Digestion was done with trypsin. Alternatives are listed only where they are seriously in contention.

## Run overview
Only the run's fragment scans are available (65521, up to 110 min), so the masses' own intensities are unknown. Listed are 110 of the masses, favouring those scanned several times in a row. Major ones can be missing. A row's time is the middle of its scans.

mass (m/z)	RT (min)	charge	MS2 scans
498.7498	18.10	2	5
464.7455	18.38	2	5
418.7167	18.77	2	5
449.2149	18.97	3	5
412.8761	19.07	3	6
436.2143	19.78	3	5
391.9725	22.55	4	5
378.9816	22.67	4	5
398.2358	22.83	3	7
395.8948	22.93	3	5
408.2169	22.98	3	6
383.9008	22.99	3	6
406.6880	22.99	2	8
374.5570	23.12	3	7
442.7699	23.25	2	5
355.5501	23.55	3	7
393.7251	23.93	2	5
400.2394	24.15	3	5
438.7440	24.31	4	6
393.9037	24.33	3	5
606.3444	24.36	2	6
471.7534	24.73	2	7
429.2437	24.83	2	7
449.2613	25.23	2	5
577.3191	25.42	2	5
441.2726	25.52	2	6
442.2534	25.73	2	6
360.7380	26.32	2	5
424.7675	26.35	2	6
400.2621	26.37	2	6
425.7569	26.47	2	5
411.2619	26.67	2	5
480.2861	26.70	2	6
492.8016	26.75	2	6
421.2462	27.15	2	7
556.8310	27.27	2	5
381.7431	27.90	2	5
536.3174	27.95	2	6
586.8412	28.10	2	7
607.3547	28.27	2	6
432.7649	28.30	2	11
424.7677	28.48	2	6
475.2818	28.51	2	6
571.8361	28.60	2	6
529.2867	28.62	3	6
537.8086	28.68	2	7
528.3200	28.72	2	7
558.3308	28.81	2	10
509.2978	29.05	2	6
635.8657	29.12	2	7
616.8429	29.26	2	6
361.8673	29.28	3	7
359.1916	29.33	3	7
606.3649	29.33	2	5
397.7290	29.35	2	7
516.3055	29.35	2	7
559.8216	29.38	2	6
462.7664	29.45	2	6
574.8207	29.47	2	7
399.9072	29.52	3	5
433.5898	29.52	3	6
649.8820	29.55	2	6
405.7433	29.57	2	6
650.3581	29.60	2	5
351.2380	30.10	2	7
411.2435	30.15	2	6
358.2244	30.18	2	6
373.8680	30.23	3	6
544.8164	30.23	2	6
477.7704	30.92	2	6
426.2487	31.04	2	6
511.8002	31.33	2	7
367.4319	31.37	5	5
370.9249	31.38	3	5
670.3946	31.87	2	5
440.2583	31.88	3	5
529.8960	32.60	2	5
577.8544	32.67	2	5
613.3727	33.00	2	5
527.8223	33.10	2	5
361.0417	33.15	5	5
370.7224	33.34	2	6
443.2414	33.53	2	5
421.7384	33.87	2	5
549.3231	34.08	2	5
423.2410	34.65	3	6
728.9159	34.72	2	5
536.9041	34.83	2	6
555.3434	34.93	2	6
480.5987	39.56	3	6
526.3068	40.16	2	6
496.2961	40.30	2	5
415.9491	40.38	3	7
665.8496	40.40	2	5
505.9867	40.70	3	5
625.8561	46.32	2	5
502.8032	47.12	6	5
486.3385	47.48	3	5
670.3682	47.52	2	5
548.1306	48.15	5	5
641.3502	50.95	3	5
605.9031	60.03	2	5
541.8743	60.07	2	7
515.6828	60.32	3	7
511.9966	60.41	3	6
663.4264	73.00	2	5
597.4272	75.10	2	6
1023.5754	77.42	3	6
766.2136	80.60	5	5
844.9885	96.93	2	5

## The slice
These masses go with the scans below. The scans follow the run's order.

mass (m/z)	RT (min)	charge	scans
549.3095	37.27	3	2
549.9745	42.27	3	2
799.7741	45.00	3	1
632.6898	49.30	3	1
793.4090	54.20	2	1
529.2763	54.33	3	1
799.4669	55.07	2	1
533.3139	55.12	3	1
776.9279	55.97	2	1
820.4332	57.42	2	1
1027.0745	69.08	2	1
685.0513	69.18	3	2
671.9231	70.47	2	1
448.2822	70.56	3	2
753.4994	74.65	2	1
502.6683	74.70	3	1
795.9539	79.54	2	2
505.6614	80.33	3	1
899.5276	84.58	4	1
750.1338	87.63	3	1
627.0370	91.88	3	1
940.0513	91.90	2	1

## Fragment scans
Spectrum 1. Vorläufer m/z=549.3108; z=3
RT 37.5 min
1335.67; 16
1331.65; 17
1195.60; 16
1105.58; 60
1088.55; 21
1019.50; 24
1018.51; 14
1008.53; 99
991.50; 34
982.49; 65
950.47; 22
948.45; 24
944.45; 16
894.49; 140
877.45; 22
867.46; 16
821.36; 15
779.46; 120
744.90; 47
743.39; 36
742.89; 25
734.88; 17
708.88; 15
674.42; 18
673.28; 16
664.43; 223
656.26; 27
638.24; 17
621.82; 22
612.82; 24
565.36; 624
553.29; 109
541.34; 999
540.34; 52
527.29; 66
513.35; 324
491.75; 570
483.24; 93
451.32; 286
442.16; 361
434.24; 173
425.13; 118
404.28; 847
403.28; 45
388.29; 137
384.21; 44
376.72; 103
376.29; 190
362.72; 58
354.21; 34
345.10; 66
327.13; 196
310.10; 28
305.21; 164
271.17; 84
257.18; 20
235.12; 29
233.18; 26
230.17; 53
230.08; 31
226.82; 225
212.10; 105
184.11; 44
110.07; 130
Candidates, best first:
1. (tmtpro)-VHPNDDVNK(tmtpro): secure, 99%
Annotated peaks:
541.34 → b2
404.28 → b1
565.36 → y2
491.75 → b6 2+
442.16 → int(PNDD)
513.35 → a2
451.32 → y1
664.43 → y3
327.13 → int(PND)
376.29 → a1
434.24 → b5 2+
305.21 → tag ion
894.49 → y5
110.07 → H immonium
779.46 → y4
553.29 → y7 2+
212.10 → int(PN)
376.72 → b4 2+
1008.53 → y6
483.24 → b6-NH3 2+
271.17 → b2 2+
345.10 → int(NDD)
982.49 → b6
1105.58 → y7
184.11 → int(PN-CO)
991.50 → y6-NH3
230.08 → int(ND)
235.12 → int(HP)
612.82 → y8-H2O 2+
877.45 → y5-NH3
621.82 → y8 2+
1088.55 → y7-NH3
1195.60 → b8
867.46 → b5

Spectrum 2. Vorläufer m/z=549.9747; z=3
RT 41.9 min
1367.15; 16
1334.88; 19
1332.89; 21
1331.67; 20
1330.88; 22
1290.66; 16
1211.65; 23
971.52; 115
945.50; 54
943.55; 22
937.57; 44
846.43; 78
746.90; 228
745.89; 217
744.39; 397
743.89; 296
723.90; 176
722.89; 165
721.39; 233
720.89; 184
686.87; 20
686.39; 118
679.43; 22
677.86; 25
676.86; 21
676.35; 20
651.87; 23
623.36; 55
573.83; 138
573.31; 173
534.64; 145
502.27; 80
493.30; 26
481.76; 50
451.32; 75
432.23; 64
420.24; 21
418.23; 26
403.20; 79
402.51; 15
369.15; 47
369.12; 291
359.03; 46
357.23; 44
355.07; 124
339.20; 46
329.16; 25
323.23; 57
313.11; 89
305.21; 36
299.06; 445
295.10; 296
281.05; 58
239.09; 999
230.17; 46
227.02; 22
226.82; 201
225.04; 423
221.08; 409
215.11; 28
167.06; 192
Candidates, best first:
1. (tmtpro)-S(fo)TRGEVLAVGNGR: probable, 85%
Annotated peaks:
573.31 → y6
573.83 → b8 2+
686.39 → y7
971.52 → y10
502.27 → y5
403.20 → y4
846.43 → b5-NH3
432.23 → b5 2+
623.36 → b9 2+
945.50 → b6-NH3
481.76 → b6 2+
339.20 → b3 2+
305.21 → tag ion
215.11 → y2-NH3
329.16 → y3-NH3
1211.65 → y12-NH3
651.87 → b10 2+
420.24 → b1

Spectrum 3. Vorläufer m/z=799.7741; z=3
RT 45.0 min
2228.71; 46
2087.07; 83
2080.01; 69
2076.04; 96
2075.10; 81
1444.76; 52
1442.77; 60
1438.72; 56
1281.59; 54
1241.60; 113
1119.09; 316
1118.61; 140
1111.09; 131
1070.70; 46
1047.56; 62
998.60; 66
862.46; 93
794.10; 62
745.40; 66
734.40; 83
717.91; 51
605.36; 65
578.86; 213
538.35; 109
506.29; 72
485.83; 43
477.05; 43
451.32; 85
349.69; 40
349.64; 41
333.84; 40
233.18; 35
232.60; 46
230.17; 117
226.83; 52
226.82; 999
Candidates, best first:
1. (tmtpro)-SNVEQTYDGEK(tmtpro)SK(tmtpro): secure, 99%
Annotated peaks:
578.86 → y5 2+
1241.60 → b8
538.35 → y2
862.46 → b5
451.32 → y1
734.40 → b4
506.29 → b2
605.36 → b3
794.10 → prec-NH3 3+
1281.59 → b9-NH3
717.91 → y7 2+
485.83 → y3 2+

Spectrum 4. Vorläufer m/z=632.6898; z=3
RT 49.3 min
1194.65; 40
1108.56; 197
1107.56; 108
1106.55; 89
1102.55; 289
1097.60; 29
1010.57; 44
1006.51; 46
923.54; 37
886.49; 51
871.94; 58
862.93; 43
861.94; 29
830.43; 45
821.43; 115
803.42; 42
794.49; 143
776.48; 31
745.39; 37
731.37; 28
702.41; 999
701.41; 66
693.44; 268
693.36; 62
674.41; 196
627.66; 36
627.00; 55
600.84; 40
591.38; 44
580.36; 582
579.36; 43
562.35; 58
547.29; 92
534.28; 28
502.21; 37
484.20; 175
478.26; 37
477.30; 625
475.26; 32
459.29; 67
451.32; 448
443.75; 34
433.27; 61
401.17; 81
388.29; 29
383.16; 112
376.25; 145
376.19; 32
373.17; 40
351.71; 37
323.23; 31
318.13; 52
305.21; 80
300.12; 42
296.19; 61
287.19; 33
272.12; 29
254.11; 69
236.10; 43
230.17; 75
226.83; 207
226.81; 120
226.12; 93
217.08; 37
Candidates, best first:
1. (tmtpro)-ATPQPSSETLEK(tmtpro): secure, 99%
Annotated peaks:
702.41 → b4
477.30 → b2
580.36 → y2
451.32 → y1
693.44 → y3
674.41 → a4
376.25 → b1
794.49 → y4
226.12 → int(PQ)
401.17 → int(PSSE)
305.21 → tag ion
254.11 → int(PSS-H2O)
459.29 → b2-H2O
562.35 → y2-H2O
318.13 → int(SET)
886.49 → b6
1010.57 → y6
300.12 → int(SET-H2O)
1194.65 → y8
502.21 → int(PSSET)
923.54 → y5
217.08 → int(SE)
776.48 → y4-H2O
1097.60 → y7
272.12 → int(PSS)
Likely interfering peptide: (tmtpro)-GADVSSAGQGAFAVNSR/3 at m/z 633.33, with y3 376.19, b2 433.27, y4 475.26, y6 693.36, b6 821.43, y10 1006.51

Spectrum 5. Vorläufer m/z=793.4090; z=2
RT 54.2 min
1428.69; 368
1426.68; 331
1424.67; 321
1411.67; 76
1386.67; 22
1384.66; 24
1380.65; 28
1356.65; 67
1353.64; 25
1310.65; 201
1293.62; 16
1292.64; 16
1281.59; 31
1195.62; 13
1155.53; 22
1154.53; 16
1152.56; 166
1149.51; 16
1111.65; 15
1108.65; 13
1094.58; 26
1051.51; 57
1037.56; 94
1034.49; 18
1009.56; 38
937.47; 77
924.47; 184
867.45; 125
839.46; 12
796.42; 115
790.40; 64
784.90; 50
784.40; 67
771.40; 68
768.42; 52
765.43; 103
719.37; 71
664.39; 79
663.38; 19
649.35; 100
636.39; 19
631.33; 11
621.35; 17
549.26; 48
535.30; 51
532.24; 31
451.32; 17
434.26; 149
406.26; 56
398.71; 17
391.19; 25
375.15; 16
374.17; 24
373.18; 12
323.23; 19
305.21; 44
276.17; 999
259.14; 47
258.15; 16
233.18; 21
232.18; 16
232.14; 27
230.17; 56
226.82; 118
Candidates, best first:
1. (tmtpro)-ETNFAGIGTDTR: secure, 99%
Annotated peaks:
276.17 → y2
1310.65 → b10
924.47 → b6
1152.56 → y11
434.26 → b1
867.45 → b5
796.42 → b4
649.35 → b3
1037.56 → b7
937.47 → y9
719.37 → y7
784.40 → prec-H2O 2+
790.40 → y8
1051.51 → y10
406.26 → a1
768.42 → a4
535.30 → b2
784.90 → prec-NH3 2+
549.26 → y5
259.14 → y2-NH3
305.21 → tag ion
1009.56 → a7
532.24 → y5-NH3
1094.58 → b8
391.19 → y3
374.17 → y3-NH3
1034.49 → y10-NH3
621.35 → a3
258.15 → y2-H2O
1292.64 → b10-H2O
375.15 → int(GTDT)
1293.62 → b10-NH3
1195.62 → b9
373.18 → y3-H2O
839.46 → a5
631.33 → b3-H2O

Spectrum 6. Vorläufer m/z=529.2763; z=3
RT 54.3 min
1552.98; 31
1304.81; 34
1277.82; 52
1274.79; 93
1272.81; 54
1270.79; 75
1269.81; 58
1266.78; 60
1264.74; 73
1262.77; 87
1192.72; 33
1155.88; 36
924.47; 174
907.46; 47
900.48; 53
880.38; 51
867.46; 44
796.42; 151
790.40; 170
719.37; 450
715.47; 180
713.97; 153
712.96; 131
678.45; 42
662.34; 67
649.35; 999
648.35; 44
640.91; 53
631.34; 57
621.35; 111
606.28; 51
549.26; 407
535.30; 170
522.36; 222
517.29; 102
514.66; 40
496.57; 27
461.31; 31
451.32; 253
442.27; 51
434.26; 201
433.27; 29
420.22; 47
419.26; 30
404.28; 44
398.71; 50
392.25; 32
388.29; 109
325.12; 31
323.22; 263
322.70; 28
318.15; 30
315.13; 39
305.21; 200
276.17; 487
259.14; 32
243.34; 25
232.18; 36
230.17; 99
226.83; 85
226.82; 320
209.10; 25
The same neutral mass as scan 5, in a different charge state and at about the same time. Shared peaks include that scan's b3, b4, b5, b6, y2, y5, y7 and y8.
Candidates, best first:
1. (tmtpro)-ETNFAGIGTDTR: secure, 99%
Annotated peaks:
649.35 → b3
276.17 → y2
719.37 → y7
549.26 → y5
434.26 → b1
305.21 → tag ion
924.47 → b6
535.30 → b2
790.40 → y8
796.42 → b4
621.35 → a3
517.29 → b2-H2O
662.34 → y6
631.34 → b3-H2O
867.46 → b5
259.14 → y2-NH3

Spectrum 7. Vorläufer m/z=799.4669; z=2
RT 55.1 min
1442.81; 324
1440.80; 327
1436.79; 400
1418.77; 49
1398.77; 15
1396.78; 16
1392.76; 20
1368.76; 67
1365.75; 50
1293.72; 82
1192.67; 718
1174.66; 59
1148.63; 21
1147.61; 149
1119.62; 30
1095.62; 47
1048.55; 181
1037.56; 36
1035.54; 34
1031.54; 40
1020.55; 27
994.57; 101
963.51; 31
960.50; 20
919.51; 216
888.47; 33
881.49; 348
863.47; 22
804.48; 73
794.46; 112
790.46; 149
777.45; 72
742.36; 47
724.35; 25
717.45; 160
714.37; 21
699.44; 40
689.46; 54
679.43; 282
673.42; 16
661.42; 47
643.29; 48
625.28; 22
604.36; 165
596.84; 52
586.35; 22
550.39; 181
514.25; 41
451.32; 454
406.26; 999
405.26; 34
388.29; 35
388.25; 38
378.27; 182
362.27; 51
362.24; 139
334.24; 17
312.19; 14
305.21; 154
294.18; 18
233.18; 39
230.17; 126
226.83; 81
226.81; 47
Candidates, best first:
1. (tmtpro)-TPTISDEVK(tmtpro): secure, 99%
Annotated peaks:
406.26 → b1
1192.67 → y8
451.32 → y1
881.49 → y5
679.43 → y3
919.51 → b6
378.27 → a1
550.39 → y2
1048.55 → b7
604.36 → b3
717.45 → b4
305.21 → tag ion
1147.61 → b8
790.46 → prec-H2O 2+
794.46 → y4
994.57 → y6
804.48 → b5
1174.66 → y8-H2O
689.46 → a4
596.84 → y8 2+
643.29 → int(PTISDE)
1095.62 → y7
661.42 → y3-H2O
514.25 → int(PTISD)
699.44 → b4-H2O
1119.62 → a8
1020.55 → a7
863.47 → y5-H2O
586.35 → b3-H2O
294.18 → int(PTI-H2O)
312.19 → int(PTI)

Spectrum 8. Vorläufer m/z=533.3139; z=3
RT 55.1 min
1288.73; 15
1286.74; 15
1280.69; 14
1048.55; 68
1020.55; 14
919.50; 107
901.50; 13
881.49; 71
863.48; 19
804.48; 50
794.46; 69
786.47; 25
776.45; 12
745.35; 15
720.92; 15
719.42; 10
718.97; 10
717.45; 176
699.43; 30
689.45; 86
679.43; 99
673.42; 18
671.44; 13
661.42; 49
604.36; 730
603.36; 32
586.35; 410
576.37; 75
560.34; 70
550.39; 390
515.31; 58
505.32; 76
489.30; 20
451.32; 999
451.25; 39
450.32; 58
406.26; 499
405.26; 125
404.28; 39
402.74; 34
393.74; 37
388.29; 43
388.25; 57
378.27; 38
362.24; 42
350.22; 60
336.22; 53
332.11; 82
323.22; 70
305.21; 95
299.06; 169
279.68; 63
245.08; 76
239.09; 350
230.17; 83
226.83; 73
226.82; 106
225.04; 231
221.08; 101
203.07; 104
The same neutral mass as scan 7, at another charge and at about the same time. Shared peaks include scan 7's b5, b6, b7, y1, y2, y3, y4 and y5.
Candidates, best first:
1. (tmtpro)-TPTISDEVK(tmtpro): secure, 99%
Annotated peaks:
451.32 → y1
604.36 → b3
406.26 → b1
586.35 → b3-H2O
550.39 → y2
717.45 → b4
919.50 → b6
203.07 → int(SD)
679.43 → y3
305.21 → tag ion
689.45 → a4
332.11 → int(SDE)
245.08 → int(DE)
576.37 → a3
881.49 → y5
794.46 → y4
1048.55 → b7
804.48 → b5
661.42 → y3-H2O
378.27 → a1
699.43 → b4-H2O
786.47 → b5-H2O
863.48 → y5-H2O
1020.55 → a7
901.50 → b6-H2O
776.45 → y4-H2O

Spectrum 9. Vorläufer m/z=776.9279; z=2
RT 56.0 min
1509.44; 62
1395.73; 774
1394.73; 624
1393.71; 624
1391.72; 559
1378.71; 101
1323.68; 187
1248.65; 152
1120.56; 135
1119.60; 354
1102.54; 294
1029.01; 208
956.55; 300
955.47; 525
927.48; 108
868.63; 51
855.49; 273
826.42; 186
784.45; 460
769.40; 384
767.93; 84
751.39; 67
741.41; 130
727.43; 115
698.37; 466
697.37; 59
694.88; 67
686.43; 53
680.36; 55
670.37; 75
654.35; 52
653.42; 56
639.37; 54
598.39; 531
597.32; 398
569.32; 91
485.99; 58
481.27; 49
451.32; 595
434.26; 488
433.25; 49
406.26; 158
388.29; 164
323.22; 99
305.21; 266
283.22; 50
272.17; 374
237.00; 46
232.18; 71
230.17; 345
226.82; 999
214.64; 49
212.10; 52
Candidates, best first:
1. (tmtpro)-EYTAGEFK(tmtpro): secure, 99%
Annotated peaks:
451.32 → y1
598.39 → y2
955.47 → b6
434.26 → b1
698.37 → b3
784.45 → y4
597.32 → b2
769.40 → b4
1119.60 → y7
1102.54 → b7
855.49 → y5
305.21 → tag ion
826.42 → b5
406.26 → a1
741.41 → a4
727.43 → y3
569.32 → a2
767.93 → prec-H2O 2+
670.37 → a3
751.39 → b4-H2O
680.36 → b3-H2O

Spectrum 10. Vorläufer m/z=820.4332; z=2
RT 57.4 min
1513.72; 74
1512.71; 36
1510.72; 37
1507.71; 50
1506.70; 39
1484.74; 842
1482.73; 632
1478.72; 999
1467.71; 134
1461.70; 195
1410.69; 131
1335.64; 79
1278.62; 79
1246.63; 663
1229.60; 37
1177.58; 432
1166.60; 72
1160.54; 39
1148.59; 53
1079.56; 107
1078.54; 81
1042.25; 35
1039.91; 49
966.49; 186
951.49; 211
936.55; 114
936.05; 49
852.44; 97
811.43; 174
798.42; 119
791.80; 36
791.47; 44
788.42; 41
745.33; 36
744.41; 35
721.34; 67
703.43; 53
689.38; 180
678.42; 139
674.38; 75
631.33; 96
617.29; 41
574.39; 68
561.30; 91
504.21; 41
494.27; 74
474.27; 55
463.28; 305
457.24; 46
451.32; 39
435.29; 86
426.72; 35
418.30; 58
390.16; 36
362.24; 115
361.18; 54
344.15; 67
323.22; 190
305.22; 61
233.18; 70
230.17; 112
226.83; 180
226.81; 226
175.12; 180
Candidates, best first:
1. (tmtpro)-GTPEYNISLGER: secure, 99%
Annotated peaks:
1177.58 → y10
463.28 → b2
951.49 → y8
966.49 → b6
689.38 → b4
175.12 → y1
811.43 → prec-H2O 2+
362.24 → b1
1079.56 → b7
852.44 → b5
561.30 → y5
435.29 → a2
1278.62 → y11
674.38 → y6
1166.60 → b8
344.15 → y3-NH3
305.22 → tag ion
474.27 → y4
361.18 → y3
1148.59 → b8-H2O
457.24 → y4-NH3
504.21 → int(PEYN)
788.42 → y7
617.29 → int(PEYNI)
1160.54 → y10-NH3
390.16 → int(PEY)

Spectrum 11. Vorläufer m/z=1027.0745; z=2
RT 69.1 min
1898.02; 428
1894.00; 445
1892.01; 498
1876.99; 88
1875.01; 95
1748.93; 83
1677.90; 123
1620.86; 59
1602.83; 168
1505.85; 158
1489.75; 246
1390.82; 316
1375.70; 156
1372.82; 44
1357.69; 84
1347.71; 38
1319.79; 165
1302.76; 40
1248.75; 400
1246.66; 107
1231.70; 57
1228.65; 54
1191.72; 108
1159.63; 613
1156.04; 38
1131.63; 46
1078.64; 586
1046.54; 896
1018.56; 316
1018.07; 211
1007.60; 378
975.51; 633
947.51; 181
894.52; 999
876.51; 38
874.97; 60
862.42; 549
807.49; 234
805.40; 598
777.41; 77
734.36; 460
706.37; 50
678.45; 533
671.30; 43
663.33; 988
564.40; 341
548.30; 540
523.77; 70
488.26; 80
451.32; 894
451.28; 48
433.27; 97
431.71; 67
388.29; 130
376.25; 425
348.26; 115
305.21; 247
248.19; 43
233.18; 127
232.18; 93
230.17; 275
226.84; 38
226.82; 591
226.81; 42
Candidates, best first:
1. (tmtpro)-AGDDAAGLAISENLK(tmtpro): secure, 99%
Annotated peaks:
894.52 → y5
663.33 → b4
1046.54 → b9
451.32 → y1
975.51 → b8
1159.63 → b10
805.40 → b6
1078.64 → y7
862.42 → b7
548.30 → b3
678.45 → y3
734.36 → b5
376.25 → b1
1248.75 → y9
1007.60 → y6
564.40 → y2
1018.56 → prec-NH3 2+
1390.82 → y11
305.21 → tag ion
1489.75 → b13
807.49 → y4
1018.07 → prec-H2O 2+
947.51 → a8
1602.83 → b14
1319.79 → y10
1505.85 → y12
1375.70 → b12
1677.90 → y14
348.26 → a1
1191.72 → y8
1246.66 → b11
433.27 → b2
1357.69 → b12-H2O
777.41 → a6
1620.86 → y13
1228.65 → b11-H2O
706.37 → a5
1131.63 → a10
1372.82 → y11-H2O
1302.76 → y10-NH3
1347.71 → a12
876.51 → y5-H2O

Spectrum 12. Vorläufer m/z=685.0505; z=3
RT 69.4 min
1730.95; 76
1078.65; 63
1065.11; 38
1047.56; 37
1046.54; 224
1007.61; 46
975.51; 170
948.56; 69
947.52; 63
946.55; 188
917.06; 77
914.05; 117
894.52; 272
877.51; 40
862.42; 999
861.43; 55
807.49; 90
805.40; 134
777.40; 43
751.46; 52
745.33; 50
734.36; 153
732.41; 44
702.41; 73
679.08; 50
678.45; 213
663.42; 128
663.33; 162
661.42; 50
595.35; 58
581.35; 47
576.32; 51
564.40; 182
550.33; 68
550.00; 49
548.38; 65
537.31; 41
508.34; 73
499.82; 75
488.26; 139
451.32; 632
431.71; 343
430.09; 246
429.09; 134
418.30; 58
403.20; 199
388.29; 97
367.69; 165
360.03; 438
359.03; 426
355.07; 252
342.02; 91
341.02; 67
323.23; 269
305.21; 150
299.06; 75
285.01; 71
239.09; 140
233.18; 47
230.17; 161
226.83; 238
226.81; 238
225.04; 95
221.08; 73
Same neutral mass as scan 11, in a different charge state and at about the same time. The peaks in common include that scan's b9, y1, y2, y3, y4, y5, y6 and y7.
Candidates, best first:
1. (tmtpro)-AGDDAAGLAISENLK(tmtpro): secure, 99%
Annotated peaks:
862.42 → b7
451.32 → y1
894.52 → y5
1046.54 → b9
678.45 → y3
564.40 → y2
975.51 → b8
663.33 → b4
734.36 → b5
305.21 → tag ion
805.40 → b6
807.49 → y4
1078.65 → y7
661.42 → y3-NH3
1007.61 → y6

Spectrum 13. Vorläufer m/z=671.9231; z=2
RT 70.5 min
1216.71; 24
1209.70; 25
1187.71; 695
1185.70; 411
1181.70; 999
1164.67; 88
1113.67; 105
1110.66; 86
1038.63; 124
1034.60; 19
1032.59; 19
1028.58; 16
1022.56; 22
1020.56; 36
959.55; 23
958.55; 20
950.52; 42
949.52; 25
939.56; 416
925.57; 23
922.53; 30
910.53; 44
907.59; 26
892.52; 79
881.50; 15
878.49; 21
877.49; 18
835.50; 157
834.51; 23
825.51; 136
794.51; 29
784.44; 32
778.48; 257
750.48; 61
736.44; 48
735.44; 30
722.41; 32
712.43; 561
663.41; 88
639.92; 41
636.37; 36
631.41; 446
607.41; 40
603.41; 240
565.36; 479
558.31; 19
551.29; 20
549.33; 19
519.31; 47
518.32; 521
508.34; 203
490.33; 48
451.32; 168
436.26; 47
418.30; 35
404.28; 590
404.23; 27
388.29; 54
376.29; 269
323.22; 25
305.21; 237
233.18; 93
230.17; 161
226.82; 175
Candidates, best first:
1. (tmtpro)-VNIFGGK(tmtpro): secure, 99%
Annotated peaks:
404.28 → b1
712.43 → y4
518.32 → b2
565.36 → y3
631.41 → b3
939.56 → y6
376.29 → a1
778.48 → b4
603.41 → a3
305.21 → tag ion
508.34 → y2
451.32 → y1
835.50 → b5
825.51 → y5
663.41 → prec-NH3 2+
892.52 → b6
750.48 → a4
490.33 → a2
922.53 → y6-NH3

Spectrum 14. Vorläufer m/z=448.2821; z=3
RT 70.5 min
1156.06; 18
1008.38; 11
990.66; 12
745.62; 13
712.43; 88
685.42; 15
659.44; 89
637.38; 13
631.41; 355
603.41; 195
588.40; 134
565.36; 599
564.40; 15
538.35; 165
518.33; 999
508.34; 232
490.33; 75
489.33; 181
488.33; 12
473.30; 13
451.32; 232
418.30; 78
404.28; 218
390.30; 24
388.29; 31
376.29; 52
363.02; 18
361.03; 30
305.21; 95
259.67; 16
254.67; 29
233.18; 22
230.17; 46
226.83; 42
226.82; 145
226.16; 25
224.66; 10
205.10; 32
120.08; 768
The same neutral mass as scan 13, in a different charge state and at about the same time. The peaks in common include that scan's b1, b2, b3, y1, y2, y3 and y4.
Candidates, best first:
1. (tmtpro)-VNIFGGK(tmtpro): secure, 99%
Annotated peaks:
518.33 → b2
120.08 → F immonium
565.36 → y3
631.41 → b3
451.32 → y1
508.34 → y2
404.28 → b1
603.41 → a3
305.21 → tag ion
712.43 → y4
490.33 → a2
376.29 → a1
205.10 → int(FG)
254.67 → y2 2+
226.16 → y1 2+

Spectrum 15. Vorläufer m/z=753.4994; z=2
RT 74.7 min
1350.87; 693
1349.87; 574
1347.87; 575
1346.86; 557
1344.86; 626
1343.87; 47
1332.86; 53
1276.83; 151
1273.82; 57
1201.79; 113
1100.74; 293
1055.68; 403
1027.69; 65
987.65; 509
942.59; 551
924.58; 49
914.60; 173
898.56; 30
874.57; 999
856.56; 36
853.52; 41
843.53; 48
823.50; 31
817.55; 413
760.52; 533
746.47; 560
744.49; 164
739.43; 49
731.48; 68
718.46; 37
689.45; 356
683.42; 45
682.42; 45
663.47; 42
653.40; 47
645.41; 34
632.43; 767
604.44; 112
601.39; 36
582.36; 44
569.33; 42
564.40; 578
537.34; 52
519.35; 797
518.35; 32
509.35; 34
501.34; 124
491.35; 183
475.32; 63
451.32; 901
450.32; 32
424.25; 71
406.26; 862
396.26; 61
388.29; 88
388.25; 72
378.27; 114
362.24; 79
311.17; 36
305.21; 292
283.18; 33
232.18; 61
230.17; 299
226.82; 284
Candidates, best first:
1. (tmtpro)-TILGGPVLK(tmtpro): secure, 99%
Annotated peaks:
874.57 → y6
451.32 → y1
406.26 → b1
519.35 → b2
632.43 → b3
564.40 → y2
746.47 → b5
942.59 → b7
760.52 → y4
987.65 → y7
817.55 → y5
1055.68 → b8
689.45 → b4
1100.74 → y8
305.21 → tag ion
491.35 → a2
914.60 → a7
744.49 → prec-H2O 2+
501.34 → b2-H2O
378.27 → a1
604.44 → a3
1027.69 → a8
924.58 → b7-H2O
843.53 → b6
663.47 → y3
311.17 → int(GGPV)

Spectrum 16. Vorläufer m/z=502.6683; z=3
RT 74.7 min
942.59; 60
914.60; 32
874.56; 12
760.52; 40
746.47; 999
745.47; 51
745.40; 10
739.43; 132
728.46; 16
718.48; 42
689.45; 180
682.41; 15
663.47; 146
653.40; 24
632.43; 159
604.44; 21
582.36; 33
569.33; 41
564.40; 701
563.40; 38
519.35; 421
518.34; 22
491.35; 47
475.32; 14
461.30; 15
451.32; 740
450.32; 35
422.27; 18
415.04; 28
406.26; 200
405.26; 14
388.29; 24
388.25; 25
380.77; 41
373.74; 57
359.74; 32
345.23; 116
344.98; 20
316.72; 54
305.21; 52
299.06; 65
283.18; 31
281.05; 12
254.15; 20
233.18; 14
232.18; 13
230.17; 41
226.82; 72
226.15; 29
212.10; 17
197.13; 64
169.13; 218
The same neutral mass as scan 15, at another charge and at about the same time. The peaks in common include that scan's b4, b5, b7, y1, y2, y3, y4 and y6.
Candidates, best first:
1. (tmtpro)-TILGGPVLK(tmtpro): secure, 99%
Annotated peaks:
746.47 → b5
451.32 → y1
564.40 → y2
519.35 → b2
169.13 → int(PV-CO)
406.26 → b1
689.45 → b4
632.43 → b3
663.47 → y3
197.13 → int(PV)
942.59 → b7
305.21 → tag ion
491.35 → a2
718.48 → a5
380.77 → y4 2+
760.52 → y4
914.60 → a7
604.44 → a3
254.15 → int(GPV)
212.10 → int(GGP)
728.46 → b5-H2O
874.56 → y6

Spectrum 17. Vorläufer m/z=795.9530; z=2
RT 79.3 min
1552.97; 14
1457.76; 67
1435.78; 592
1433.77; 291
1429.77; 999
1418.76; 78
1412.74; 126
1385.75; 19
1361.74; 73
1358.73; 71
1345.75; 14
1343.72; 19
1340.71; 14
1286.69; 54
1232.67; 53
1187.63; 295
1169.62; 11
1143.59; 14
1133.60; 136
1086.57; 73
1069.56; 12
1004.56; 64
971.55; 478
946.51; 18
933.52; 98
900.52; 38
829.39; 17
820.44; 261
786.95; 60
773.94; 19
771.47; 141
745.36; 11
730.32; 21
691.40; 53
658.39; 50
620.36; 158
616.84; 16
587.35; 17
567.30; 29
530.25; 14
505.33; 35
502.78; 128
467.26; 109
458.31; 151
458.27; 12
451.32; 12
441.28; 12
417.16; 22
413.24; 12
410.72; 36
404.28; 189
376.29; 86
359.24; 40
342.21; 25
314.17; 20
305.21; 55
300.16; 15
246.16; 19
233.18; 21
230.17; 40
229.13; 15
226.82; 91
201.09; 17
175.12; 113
Candidates, best first:
1. (tmtpro)-VTDAEIAEVLAR: secure, 99%
Annotated peaks:
971.55 → y9
1187.63 → y11
820.44 → b5
404.28 → b1
620.36 → b3
458.31 → y4
771.47 → y7
1133.60 → b8
175.12 → y1
933.52 → b6
376.29 → a1
1086.57 → y10
1004.56 → b7
786.95 → prec-H2O 2+
305.21 → tag ion
691.40 → b4
1232.67 → b9
658.39 → y6
359.24 → y3
900.52 → y8
505.33 → b2
342.21 → y3-NH3
417.16 → int(TDAE)
314.17 → int(AEI)
246.16 → y2
201.09 → int(AE)
587.35 → y5
229.13 → y2-NH3
300.16 → int(AEV)
1345.75 → b10
413.24 → int(IAEV)
441.28 → y4-NH3
1069.56 → y10-NH3
1169.62 → y11-H2O

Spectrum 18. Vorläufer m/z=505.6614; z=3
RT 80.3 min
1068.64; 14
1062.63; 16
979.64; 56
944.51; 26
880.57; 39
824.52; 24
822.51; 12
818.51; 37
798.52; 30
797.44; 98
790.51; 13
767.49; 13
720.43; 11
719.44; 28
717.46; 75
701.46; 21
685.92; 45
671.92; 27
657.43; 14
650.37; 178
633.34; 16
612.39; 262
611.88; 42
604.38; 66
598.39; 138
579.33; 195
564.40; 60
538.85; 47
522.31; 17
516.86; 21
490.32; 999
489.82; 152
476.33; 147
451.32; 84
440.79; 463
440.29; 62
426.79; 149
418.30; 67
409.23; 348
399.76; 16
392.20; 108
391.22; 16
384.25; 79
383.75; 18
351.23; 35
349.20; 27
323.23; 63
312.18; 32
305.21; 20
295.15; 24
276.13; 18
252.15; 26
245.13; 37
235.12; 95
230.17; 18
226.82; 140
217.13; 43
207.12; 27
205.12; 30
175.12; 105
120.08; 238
Candidates, best first:
1. (tmtpro)-IWLPHLK(tmtpro): probable, 90%
Annotated peaks:
451.32 → y1
717.46 → b3
418.30 → b1
604.38 → b2
564.40 → y2
351.23 → y3 2+
798.52 → y4
701.46 → y3
305.21 → tag ion
399.76 → y4 2+

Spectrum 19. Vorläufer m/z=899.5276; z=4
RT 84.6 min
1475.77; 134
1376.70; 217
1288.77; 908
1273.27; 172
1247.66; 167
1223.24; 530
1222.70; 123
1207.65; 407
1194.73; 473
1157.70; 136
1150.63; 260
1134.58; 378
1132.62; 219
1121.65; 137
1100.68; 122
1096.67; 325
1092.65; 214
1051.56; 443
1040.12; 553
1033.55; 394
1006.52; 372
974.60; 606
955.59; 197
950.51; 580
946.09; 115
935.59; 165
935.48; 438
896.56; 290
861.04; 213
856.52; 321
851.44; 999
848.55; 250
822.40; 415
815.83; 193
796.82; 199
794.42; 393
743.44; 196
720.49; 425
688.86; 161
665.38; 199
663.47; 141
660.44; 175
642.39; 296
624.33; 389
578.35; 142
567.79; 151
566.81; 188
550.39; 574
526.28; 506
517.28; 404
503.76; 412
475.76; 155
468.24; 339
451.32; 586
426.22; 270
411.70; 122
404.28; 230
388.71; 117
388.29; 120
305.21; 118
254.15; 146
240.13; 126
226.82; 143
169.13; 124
Candidates, best first:
1. (tmtpro)-VSSSEGVTVGPVLMGVAK(tmtpro)PVHVLTPIASVR: secure, 99%
Annotated peaks:
851.44 → b6
1288.77 → y12
974.60 → y16 2+
950.51 → b7
1040.12 → y17 2+
1223.24 → y21 2+
1194.73 → y20 2+
1051.56 → b8
1207.65 → b10
1033.55 → b8-H2O
794.42 → b5
1096.67 → y18 2+
856.52 → y8
642.39 → y6
896.56 → y14 2+
1150.63 → b9
404.28 → b1
1132.62 → b9-H2O
1092.65 → y10
861.04 → y13 2+
665.38 → b4
796.82 → y20 3+
955.59 → y9
743.44 → y7
815.83 → y21 3+
660.44 → int(GVAK(tmtpro))
254.15 → int(VGP)
578.35 → b3
305.21 → tag ion
946.09 → y15 2+
Likely interfering peptide: (tmtpro)-MQEEIAQLEVTGESGAGLVK(tmtpro)/3 at m/z 899.82, with y1 451.32, y2 550.39, y3 663.47, y4 720.49, b4 822.40, y6 848.55, b5 935.48, y7 935.59, b6 1006.52, y9 1121.65, b7 1134.58, y10 1222.70, b8 1247.66, b9 1376.70, b10 1475.77

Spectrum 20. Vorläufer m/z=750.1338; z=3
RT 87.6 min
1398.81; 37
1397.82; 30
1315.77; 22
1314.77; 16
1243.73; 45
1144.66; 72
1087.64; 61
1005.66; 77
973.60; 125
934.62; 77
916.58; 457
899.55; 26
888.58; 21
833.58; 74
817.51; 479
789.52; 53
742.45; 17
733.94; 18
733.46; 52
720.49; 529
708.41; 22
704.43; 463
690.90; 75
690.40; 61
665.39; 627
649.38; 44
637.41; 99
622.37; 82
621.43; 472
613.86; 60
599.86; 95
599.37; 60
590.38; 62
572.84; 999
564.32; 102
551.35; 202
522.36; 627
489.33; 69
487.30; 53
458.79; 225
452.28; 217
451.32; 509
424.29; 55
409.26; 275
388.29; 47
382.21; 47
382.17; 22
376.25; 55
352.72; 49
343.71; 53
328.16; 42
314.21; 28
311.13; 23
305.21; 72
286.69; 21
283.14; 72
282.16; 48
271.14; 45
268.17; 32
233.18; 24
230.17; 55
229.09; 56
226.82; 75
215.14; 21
Candidates, best first:
1. (tmtpro)-ALTNLVGNGVATIVVAK(tmtpro): secure, 99%
Annotated peaks:
522.36 → y2
720.49 → y4
451.32 → y1
817.51 → b5
621.43 → y3
704.43 → b4
916.58 → b6
973.60 → b7
934.62 → y6
1005.66 → y7
833.58 → y5
305.21 → tag ion
1144.66 → b9
489.33 → b2
590.38 → b3
1087.64 → b8
229.09 → int(GNG)
376.25 → b1
789.52 → a5
1243.73 → b10
271.14 → int(VGN)
328.16 → int(VGNG)
1398.81 → b12-H2O 13C
1397.82 → b12-H2O
314.21 → int(TIV)
899.55 → b6-NH3
1315.77 → b11 13C
215.14 → int(LT)
888.58 → a6
1314.77 → b11

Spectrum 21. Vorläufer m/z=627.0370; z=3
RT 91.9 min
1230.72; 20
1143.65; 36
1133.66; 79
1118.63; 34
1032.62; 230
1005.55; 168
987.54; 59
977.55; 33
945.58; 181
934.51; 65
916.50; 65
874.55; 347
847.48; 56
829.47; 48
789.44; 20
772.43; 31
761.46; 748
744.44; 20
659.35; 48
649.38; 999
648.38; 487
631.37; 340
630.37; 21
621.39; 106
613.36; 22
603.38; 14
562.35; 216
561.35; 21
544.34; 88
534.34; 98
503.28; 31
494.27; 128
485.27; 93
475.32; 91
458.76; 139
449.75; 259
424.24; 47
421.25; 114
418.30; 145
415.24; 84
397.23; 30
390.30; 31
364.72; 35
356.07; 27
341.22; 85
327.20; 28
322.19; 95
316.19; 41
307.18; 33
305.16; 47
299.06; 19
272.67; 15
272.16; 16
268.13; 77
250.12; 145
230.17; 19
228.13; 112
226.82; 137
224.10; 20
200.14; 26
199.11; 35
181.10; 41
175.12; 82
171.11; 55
Candidates, best first:
1. (tmtpro)-IGSSPTSAIINIVFR: secure, 99%
Annotated peaks:
649.38 → b4
761.46 → y6
648.38 → y5
874.55 → y7
631.37 → b4-H2O
1032.62 → y9
562.35 → b3
945.58 → y8
1005.55 → b8
418.30 → b1
421.25 → y3
228.13 → int(IN)
621.39 → a4
534.34 → y4
322.19 → y2
475.32 → b2
544.34 → b3-H2O
341.22 → int(IIN)
175.12 → y1
1133.66 → y10
916.50 → b7-H2O
934.51 → b7
987.54 → b8-H2O
847.48 → b6
171.11 → int(PT-CO)
829.47 → b6-H2O
305.16 → y2-NH3
181.10 → int(PT-H2O)
199.11 → int(PT)
1118.63 → b9
977.55 → a8
390.30 → a1
327.20 → int(NIV)
200.14 → int(IN-CO)
744.44 → y6-NH3
1230.72 → y11
272.16 → int(SAI)

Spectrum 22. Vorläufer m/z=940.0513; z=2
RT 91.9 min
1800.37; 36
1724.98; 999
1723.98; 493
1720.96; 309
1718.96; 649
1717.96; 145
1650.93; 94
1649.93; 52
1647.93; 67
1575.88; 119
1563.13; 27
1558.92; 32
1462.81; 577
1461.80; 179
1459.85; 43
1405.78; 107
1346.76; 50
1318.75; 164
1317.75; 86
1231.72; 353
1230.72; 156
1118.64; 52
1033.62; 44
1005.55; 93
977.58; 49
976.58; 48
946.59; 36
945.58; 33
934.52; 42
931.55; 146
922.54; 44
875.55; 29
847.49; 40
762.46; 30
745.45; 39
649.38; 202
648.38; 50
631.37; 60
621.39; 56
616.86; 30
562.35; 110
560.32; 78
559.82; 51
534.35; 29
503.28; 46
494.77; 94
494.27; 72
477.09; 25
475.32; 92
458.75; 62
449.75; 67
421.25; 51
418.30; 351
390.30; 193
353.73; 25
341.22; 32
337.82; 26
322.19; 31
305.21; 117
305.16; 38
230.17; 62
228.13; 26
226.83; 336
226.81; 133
Same neutral mass as scan 21, at another charge and at about the same time. Recurring here: scan 21's b8, b9, y2, y3, y4, y5, y8 and y11.
Candidates, best first:
1. (tmtpro)-IGSSPTSAIINIVFR: secure, 99%
Annotated peaks:
1231.72 → b10
418.30 → b1
649.38 → b4
390.30 → a1
1461.80 → y14
1230.72 → y11
931.55 → prec-NH3 2+
305.21 → tag ion
562.35 → b3
1005.55 → b8
475.32 → b2
1317.75 → y12
631.37 → b4-H2O
621.39 → a4
1118.64 → b9
421.25 → y3
648.38 → y5
934.52 → b7
847.49 → b6
305.16 → y2-NH3
945.58 → y8
341.22 → int(IIN)
322.19 → y2
534.35 → y4

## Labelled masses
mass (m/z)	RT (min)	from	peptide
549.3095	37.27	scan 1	(tmtpro)-VHPNDDVNK(tmtpro)
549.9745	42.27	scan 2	(tmtpro)-S(fo)TRGEVLAVGNGR
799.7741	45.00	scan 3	(tmtpro)-SNVEQTYDGEK(tmtpro)SK(tmtpro)
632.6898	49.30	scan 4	(tmtpro)-ATPQPSSETLEK(tmtpro)
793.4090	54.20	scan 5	(tmtpro)-ETNFAGIGTDTR
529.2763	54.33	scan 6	(tmtpro)-ETNFAGIGTDTR
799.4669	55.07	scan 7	(tmtpro)-TPTISDEVK(tmtpro)
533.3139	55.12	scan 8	(tmtpro)-TPTISDEVK(tmtpro)
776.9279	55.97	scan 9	(tmtpro)-EYTAGEFK(tmtpro)
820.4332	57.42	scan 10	(tmtpro)-GTPEYNISLGER
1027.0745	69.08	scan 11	(tmtpro)-AGDDAAGLAISENLK(tmtpro)
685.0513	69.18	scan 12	(tmtpro)-AGDDAAGLAISENLK(tmtpro)
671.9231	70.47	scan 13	(tmtpro)-VNIFGGK(tmtpro)
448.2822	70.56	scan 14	(tmtpro)-VNIFGGK(tmtpro)
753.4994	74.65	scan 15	(tmtpro)-TILGGPVLK(tmtpro)
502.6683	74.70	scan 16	(tmtpro)-TILGGPVLK(tmtpro)
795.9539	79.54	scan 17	(tmtpro)-VTDAEIAEVLAR
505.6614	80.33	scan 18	(tmtpro)-IWLPHLK(tmtpro)
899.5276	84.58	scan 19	(tmtpro)-VSSSEGVTVGPVLMGVAK(tmtpro)PVHVLTPIASVR
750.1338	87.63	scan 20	(tmtpro)-ALTNLVGNGVATIVVAK(tmtpro)
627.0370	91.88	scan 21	(tmtpro)-IGSSPTSAIINIVFR
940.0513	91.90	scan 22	(tmtpro)-IGSSPTSAIINIVFR